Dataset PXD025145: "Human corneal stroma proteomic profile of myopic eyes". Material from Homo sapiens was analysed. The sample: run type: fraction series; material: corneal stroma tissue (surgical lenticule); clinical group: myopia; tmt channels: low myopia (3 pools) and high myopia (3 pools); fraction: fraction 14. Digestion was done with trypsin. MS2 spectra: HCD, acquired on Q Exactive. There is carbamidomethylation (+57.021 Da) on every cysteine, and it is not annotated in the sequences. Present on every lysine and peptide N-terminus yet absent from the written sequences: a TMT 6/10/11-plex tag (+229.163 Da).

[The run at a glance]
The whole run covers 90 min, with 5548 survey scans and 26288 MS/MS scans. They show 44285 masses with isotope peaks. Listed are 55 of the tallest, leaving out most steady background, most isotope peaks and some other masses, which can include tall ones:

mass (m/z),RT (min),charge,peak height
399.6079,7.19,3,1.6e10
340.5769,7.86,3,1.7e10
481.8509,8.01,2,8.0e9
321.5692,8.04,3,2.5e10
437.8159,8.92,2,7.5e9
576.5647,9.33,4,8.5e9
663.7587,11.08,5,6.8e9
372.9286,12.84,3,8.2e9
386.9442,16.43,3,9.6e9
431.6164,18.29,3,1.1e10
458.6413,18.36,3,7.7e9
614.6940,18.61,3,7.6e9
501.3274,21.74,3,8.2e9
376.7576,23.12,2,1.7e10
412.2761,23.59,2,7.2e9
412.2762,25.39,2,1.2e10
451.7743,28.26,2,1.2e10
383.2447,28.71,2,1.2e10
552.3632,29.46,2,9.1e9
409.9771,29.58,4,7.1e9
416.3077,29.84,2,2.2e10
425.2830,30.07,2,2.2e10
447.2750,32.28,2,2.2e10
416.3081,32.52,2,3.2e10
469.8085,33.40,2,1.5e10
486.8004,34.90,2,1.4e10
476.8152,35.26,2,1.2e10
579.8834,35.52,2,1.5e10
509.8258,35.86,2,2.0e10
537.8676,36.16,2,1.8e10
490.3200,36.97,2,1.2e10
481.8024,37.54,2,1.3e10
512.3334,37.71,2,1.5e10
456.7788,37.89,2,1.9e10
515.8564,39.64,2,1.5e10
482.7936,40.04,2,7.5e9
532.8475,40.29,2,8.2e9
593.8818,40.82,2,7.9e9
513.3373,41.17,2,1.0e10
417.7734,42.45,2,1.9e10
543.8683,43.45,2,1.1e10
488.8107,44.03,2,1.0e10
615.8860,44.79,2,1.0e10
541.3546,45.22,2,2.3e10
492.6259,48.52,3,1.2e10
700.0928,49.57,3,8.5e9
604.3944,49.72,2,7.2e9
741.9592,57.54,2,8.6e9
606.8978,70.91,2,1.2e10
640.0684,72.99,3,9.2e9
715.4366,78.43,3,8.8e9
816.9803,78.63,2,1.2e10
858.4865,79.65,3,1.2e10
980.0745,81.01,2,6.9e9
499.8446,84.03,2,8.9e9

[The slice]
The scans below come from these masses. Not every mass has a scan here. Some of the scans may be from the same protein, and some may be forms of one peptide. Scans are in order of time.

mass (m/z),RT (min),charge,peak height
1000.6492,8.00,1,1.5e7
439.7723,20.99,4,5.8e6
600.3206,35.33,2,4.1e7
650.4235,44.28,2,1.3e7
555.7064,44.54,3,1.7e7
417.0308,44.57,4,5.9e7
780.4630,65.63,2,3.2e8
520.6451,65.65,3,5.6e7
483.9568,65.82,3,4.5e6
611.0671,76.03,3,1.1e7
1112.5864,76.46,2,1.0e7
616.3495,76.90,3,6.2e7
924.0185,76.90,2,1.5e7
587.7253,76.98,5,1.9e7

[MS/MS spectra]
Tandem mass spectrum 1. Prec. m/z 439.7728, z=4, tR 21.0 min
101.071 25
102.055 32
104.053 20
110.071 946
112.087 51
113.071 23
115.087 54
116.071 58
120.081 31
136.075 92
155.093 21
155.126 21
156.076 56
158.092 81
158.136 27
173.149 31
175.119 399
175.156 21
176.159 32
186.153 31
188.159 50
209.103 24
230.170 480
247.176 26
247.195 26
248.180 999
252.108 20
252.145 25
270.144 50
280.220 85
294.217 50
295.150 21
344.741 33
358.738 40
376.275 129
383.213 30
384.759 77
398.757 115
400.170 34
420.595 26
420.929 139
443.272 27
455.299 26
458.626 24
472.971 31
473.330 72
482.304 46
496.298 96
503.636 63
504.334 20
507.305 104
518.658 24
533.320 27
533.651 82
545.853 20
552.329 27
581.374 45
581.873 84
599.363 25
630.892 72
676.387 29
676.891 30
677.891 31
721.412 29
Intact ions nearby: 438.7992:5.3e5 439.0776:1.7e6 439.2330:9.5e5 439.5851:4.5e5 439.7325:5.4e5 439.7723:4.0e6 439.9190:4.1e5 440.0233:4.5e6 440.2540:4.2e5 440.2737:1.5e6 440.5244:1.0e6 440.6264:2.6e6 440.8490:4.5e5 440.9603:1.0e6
Assigned peaks: none made
Candidate: no peptide assigned

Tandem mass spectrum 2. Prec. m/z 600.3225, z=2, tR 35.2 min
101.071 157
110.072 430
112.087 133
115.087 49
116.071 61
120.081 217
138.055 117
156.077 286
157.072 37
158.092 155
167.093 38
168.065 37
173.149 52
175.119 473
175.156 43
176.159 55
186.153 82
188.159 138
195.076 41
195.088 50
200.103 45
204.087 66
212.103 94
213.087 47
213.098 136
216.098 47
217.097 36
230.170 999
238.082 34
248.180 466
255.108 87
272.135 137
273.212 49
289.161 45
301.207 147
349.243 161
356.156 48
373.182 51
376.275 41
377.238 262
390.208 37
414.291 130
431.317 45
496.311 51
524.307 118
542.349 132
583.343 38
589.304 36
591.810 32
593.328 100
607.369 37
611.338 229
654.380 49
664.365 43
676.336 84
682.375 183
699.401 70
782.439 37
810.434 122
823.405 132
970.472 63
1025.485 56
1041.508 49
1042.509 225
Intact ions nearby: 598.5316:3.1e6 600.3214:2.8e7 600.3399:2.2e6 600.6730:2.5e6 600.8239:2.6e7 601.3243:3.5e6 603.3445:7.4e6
Assigned peaks:
230.17: cleaved tag
175.12: y1
377.24: b1
611.34: b3
120.08: imm(F)
682.38: b4
349.24: a1
101.07: imm(Q)
158.09: y1-NH3
272.14: y2-NH3
112.09: imm(R-NH3)
823.41: y7
810.43: b5
524.31: b2
593.33: b3-H2O
676.34: y6
373.18: y3-NH3
496.31: a2
654.38: a4
289.16: y2
664.37: b4-H2O
583.34: a3
390.21: y3
782.44: a5
589.30: y5
591.81: p-NH3(2+)
Candidate: FFSAQTNR
P(correct): 99%
Source protein: Kallistatin (SERPINA4, P29622)

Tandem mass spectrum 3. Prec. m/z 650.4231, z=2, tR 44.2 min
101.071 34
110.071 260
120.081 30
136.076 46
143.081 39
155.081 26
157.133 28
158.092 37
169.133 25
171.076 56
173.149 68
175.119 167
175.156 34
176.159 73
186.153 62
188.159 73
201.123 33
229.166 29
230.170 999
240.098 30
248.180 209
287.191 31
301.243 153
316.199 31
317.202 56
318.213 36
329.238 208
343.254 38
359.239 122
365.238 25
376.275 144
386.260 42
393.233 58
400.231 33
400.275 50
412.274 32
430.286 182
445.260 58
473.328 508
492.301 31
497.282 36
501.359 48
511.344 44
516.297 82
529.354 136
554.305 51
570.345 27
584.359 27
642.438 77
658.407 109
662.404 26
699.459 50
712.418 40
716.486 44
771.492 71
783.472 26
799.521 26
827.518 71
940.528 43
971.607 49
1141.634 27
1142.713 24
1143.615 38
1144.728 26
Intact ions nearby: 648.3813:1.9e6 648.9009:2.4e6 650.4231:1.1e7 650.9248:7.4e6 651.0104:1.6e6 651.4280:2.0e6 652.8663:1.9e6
Assigned peaks:
230.17: cleaved tag
473.33: y2
329.24: b1
430.29: b2
301.24: a1
376.28: y1
529.35: b3
658.41: y4
642.44: b4
827.52: b6
771.49: y5
699.46: b5
971.61: y7
501.36: a3
511.34: b3-H2O
101.07: imm(Q)
412.27: b2-H2O
584.36: y3-NH3
799.52: a6
Candidate: VTVLGQPK
P(correct): 99%
Source protein: Immunoglobulin lambda-1 light chain (P0DOX8) (or a close relative)

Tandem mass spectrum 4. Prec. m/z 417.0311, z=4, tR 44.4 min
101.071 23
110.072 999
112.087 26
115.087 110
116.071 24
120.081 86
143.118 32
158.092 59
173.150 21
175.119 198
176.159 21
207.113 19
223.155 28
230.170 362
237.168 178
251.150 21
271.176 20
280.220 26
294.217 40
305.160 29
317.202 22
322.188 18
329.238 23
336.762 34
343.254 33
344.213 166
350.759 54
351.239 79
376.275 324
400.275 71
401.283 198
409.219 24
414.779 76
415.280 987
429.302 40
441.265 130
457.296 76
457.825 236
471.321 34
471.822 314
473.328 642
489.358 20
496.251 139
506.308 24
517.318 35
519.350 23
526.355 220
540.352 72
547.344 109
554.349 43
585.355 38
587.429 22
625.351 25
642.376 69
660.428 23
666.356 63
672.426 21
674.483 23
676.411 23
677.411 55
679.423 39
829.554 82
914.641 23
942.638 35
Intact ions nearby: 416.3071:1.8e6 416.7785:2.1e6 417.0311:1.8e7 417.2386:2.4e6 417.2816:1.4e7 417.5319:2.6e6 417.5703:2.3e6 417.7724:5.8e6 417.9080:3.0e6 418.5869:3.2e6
Assigned peaks:
110.07: imm(H)
415.28: b3(2+)
473.33: y2
230.17: cleaved tag
376.28: y1
471.82: b4(2+)
237.17: y2(2+)
829.55: b3
540.35: b5(2+)
350.76: b2(2+)
294.22: b1(2+)
942.64: b4
223.16: internal-LH-CO
914.64: a4
587.43: b1
251.15: internal-LH
Candidate: KLELHLPK
P(correct): 99%
Source protein: Kallistatin (SERPINA4, P29622)

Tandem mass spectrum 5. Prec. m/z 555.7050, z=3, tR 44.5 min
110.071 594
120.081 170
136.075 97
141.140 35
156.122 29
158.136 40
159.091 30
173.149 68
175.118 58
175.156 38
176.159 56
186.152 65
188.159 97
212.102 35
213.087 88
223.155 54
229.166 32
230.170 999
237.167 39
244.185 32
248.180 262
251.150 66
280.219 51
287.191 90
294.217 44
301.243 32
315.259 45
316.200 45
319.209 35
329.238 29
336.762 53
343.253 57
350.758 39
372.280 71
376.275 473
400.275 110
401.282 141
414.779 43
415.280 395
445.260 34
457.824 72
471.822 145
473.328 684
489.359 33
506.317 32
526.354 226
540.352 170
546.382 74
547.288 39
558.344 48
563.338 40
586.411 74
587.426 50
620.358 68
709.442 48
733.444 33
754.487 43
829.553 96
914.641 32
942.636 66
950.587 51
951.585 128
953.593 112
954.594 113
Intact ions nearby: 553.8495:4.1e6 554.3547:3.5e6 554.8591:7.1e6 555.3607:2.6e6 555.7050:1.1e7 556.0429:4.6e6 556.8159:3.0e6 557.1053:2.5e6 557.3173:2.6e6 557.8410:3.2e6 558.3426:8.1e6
The same neutral mass as scan 4, in a different charge state and at about the same time. Shared peaks include that scan's b3, b3(2+), b4, b4(2+), b5(2+), y1, y2 and y2(2+).
Assigned peaks:
230.17: cleaved tag
473.33: y2
110.07: imm(H)
376.28: y1
415.28: b3(2+)
540.35: b5(2+)
471.82: b4(2+)
829.55: b3
586.41: y3
942.64: b4
587.43: b1
294.22: b1(2+)
237.17: y2(2+)
350.76: b2(2+)
914.64: a4
Candidate: KLELHLPK
P(correct): 99%
Source protein: Kallistatin (SERPINA4, P29622)

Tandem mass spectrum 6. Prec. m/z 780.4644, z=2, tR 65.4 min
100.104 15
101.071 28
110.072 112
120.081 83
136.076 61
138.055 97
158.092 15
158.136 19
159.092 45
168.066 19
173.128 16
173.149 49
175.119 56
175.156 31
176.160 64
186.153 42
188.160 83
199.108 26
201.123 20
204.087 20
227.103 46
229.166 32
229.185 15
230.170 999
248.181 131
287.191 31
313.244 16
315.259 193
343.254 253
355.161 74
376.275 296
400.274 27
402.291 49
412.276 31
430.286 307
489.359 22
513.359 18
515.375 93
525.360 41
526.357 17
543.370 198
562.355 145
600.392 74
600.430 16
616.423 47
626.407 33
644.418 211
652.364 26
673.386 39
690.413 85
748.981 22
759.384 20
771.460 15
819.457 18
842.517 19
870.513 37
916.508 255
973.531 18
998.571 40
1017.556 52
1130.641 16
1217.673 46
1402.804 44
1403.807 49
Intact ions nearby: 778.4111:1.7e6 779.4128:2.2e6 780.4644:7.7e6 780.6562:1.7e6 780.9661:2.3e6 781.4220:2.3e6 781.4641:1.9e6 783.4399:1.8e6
Assigned peaks:
230.17: cleaved tag
430.29: b2
376.28: y1
916.51: y5
343.25: b1
644.42: b4
543.37: b3
315.26: a1
562.36: y2
515.38: a3
690.41: y3
355.16: internal-PEQ
1017.56: y6
402.29: a2
616.42: a4
1217.67: y8
227.10: internal-PE
159.09: imm(W)
525.36: b3-H2O
998.57: b7
673.39: y3-NH3
870.51: b6
626.41: b4-H2O
412.28: b2-H2O
101.07: imm(Q)
199.11: internal-TP
201.12: internal-SL
842.52: a6
819.46: y4
1130.64: y7
173.13: internal-SL-CO
771.46: p-H2O(2+)
Candidate: LSLTPEQWK
P(correct): 99%
Source protein: Immunoglobulin lambda-1 light chain (P0DOX8) (or a close relative)

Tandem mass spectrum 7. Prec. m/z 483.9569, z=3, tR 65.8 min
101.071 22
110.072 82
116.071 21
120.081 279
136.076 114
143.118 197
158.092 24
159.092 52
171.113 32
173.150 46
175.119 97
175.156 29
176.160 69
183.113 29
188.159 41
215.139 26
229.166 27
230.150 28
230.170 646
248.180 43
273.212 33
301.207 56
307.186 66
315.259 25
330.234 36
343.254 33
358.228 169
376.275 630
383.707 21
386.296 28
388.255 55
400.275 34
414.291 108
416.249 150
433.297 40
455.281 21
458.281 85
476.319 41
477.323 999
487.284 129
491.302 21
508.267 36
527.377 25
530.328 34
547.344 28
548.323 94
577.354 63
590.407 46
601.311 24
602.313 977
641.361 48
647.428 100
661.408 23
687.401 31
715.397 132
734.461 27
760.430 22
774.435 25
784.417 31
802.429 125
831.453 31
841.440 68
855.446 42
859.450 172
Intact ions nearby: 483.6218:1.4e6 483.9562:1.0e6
Assigned peaks:
477.32: y2
602.31: b3
230.17: cleaved tag
376.28: y1
143.12: internal-GI-CO
859.45: b6
416.25: b1
715.40: b4
487.28: b2
802.43: b5
647.43: y4
841.44: b6-H2O
388.26: a1
159.09: imm(W)
590.41: y3
171.11: internal-GI
831.45: a6
784.42: b5-H2O
687.40: a4
734.46: y5
215.14: internal-IT
774.44: a5
Candidate: WADLSGITK selected as M+1
P(correct): 99%
Source protein: Kallistatin (SERPINA4, P29622)

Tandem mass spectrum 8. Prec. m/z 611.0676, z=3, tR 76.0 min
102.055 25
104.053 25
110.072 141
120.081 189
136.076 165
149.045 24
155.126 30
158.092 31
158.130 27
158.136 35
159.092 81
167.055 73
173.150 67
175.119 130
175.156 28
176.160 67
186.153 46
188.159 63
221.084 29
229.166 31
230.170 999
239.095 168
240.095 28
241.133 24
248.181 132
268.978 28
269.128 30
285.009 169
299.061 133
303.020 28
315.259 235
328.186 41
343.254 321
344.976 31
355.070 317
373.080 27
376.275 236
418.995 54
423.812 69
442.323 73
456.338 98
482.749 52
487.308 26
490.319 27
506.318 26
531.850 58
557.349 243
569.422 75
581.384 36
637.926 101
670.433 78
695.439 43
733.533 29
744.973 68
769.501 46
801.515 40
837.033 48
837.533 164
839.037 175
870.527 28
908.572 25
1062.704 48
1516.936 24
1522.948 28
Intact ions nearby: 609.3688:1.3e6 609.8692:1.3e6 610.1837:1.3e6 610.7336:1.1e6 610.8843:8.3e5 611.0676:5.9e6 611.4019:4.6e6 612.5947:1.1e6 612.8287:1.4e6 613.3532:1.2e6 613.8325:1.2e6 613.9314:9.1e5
Assigned peaks:
230.17: cleaved tag
343.25: b1
557.35: b3
376.28: y1
315.26: a1
637.93: y7(2+)
670.43: b4
442.32: b2
423.81: y3(2+)
744.97: y9(2+)
531.85: y5(2+)
769.50: b5
695.44: y8(2+)
328.19: internal-VDL
581.38: y6(2+)
733.53: y2
102.06: imm(E)
Candidate: IVDLVSELKK
P(correct): 99%
Source protein: Kallistatin (SERPINA4, P29622)

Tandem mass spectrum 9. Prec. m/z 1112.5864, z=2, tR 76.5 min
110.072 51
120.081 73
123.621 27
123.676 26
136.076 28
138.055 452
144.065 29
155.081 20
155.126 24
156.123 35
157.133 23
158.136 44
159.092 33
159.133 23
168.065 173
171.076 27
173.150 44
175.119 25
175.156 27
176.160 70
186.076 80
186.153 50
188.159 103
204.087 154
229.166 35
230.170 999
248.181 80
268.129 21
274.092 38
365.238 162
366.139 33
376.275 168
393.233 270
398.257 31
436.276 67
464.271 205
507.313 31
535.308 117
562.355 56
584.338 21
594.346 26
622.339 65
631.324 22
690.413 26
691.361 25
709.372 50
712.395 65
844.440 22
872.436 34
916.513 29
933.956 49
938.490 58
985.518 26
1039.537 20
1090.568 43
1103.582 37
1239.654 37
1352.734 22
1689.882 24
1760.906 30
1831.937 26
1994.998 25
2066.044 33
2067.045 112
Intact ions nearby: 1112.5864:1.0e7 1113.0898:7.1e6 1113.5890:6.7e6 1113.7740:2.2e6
Against scan 6, this peptide measures about 664.24 Da heavier. The peaks in common include scan 6's y1, y2 and y3.
Assigned peaks:
230.17: cleaved tag
393.23: b1
464.27: b2
376.28: y1
365.24: a1
535.31: b3
436.28: a2
622.34: b4
938.49: y5
562.36: y2
709.37: b5
1103.58: p-H2O(2+)
1239.65: y8
872.44: b6
159.09: imm(W)
507.31: a3
1760.91: y13
136.08: imm(Y)
985.52: b7
594.35: a4
1831.94: y14
690.41: y3
691.36: b5-H2O
1352.73: y9
844.44: a6
1039.54: y6
Candidate: YAASSYLSLTPEQWK + a sodium ion in place of a proton (+21.982 Da) (site open)
P(correct): 90%
Source protein: Immunoglobulin lambda-1 light chain (P0DOX8) (or a close relative)

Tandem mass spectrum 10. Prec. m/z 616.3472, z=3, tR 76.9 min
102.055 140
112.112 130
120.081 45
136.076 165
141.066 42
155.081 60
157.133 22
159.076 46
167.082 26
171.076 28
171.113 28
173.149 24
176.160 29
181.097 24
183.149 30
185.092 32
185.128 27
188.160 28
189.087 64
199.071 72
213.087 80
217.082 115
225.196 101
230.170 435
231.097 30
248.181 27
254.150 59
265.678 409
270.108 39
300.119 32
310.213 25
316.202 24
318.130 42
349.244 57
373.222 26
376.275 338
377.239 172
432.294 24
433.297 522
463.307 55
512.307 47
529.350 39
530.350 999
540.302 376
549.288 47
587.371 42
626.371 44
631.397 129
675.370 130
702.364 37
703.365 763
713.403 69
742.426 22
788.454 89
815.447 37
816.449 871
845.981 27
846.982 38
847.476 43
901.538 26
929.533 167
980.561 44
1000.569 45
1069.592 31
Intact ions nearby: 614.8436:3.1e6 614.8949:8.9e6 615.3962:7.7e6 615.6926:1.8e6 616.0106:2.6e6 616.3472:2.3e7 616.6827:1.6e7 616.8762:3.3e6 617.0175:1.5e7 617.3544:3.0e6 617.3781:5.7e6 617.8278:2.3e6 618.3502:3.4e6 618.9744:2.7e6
Assigned peaks:
530.35: y3
816.45: b4
703.37: b3
433.30: y2
230.17: cleaved tag
265.68: y3(2+)
540.30: b2
376.28: y1
377.24: b1
929.53: b5
136.08: imm(Y)
102.06: imm(E)
675.37: a3
631.40: y4
217.08: internal-SE
788.45: a4
213.09: internal-ET-H2O
199.07: internal-SE-H2O
189.09: internal-SE-CO
155.08: internal-PG
349.24: a1
512.31: a2
159.08: internal-AS
1000.57: b6
120.08: imm(F)
847.48: y6
141.07: internal-AS-H2O
318.13: internal-SET
300.12: internal-SET-H2O
1069.59: b7-H2O
231.10: internal-ET
185.13: internal-IA
901.54: a5
316.20: y4(2+)
742.43: y5-H2O
157.13: internal-IA-CO
Candidate: FYYLIASETPGK
P(correct): 99%
Source protein: Kallistatin (SERPINA4, P29622)

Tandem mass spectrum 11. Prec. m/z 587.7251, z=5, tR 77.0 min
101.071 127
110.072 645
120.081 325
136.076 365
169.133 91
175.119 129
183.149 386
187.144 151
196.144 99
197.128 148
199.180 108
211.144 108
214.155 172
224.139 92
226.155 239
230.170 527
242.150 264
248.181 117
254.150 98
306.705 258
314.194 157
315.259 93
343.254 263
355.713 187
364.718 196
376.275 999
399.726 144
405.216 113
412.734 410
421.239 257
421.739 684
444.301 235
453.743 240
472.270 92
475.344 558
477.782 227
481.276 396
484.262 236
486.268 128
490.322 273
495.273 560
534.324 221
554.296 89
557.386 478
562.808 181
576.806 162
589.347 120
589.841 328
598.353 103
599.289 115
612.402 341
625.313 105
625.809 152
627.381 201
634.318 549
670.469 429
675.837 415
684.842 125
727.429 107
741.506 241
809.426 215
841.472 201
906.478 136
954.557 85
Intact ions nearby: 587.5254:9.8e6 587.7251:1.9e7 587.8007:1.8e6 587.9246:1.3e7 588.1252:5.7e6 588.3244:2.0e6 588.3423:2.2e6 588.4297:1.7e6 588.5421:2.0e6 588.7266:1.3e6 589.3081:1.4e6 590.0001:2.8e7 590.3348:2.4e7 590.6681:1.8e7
Assigned peaks:
376.28: y1
421.74: b5(2+)
110.07: imm(H)
495.27: b6(2+)
475.34: y2
634.32: b8(2+)
230.17: cleaved tag
675.84: b9-H2O(2+)
412.73: b5-H2O(2+)
136.08: imm(Y)
612.40: y3
589.84: y8-NH3(2+)
120.08: imm(F)
490.32: b2
242.15: internal-IQ
343.25: b1
306.71: y3(2+)
421.24: y5(2+)
477.78: y6(2+)
534.32: y7(2+)
841.47: y5
627.38: b3
364.72: b4(2+)
355.71: b4-H2O(2+)
214.16: internal-IQ-CO
576.81: b7(2+)
314.19: b3(2+)
625.81: b8-NH3(2+)
486.27: b6-H2O(2+)
101.07: imm(Q)
684.84: b9(2+)
589.35: y8-H2O(2+)
727.43: y4
625.31: b8-H2O(2+)
598.35: y8(2+)
315.26: a1
954.56: y6
Candidate: LFHTNFYDTVGTIQLINDHVK selected as M+1
P(correct): 99%
Source protein: Kallistatin (SERPINA4, P29622)

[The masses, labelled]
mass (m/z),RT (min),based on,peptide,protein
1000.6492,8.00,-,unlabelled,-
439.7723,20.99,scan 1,unlabelled,-
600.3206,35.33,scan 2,FFSAQTNR,SERPINA4
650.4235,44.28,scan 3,VTVLGQPK,Immunoglobulin lambda-1 light chain (P0DOX8) (or a close relative)
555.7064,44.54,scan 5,KLELHLPK,SERPINA4
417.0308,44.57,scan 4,KLELHLPK,SERPINA4
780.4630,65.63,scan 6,LSLTPEQWK,Immunoglobulin lambda-1 light chain (P0DOX8) (or a close relative)
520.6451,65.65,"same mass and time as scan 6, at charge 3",LSLTPEQWK,Immunoglobulin lambda-1 light chain (P0DOX8) (or a close relative)
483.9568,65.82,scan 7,WADLSGITK selected as M+1,SERPINA4
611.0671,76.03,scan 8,IVDLVSELKK,SERPINA4
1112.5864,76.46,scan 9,"YAASSYLSLTPEQWK, carrying a sodium ion in place of a proton (+21.982 Da) at an undetermined site",Immunoglobulin lambda-1 light chain (P0DOX8) (or a close relative)
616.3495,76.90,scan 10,FYYLIASETPGK,SERPINA4
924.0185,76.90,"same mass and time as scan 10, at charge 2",FYYLIASETPGK,SERPINA4
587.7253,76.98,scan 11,LFHTNFYDTVGTIQLINDHVK selected as M+1,SERPINA4

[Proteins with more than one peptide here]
- Scans 2, 4, 5, 7, 8, 10 and 11: 6 peptides of Kallistatin (SERPINA4, P29622). These scans cover residues 62-73, 167-187, 194-203, 313-320, 345-353 and 387-394 of its 427 residues.
- Scans 3, 6 and 9: 3 peptides of Immunoglobulin lambda-1 light chain (P0DOX8). These scans cover residues 107-114 and 176-190 of its 216 residues. Each could also come from a close relative.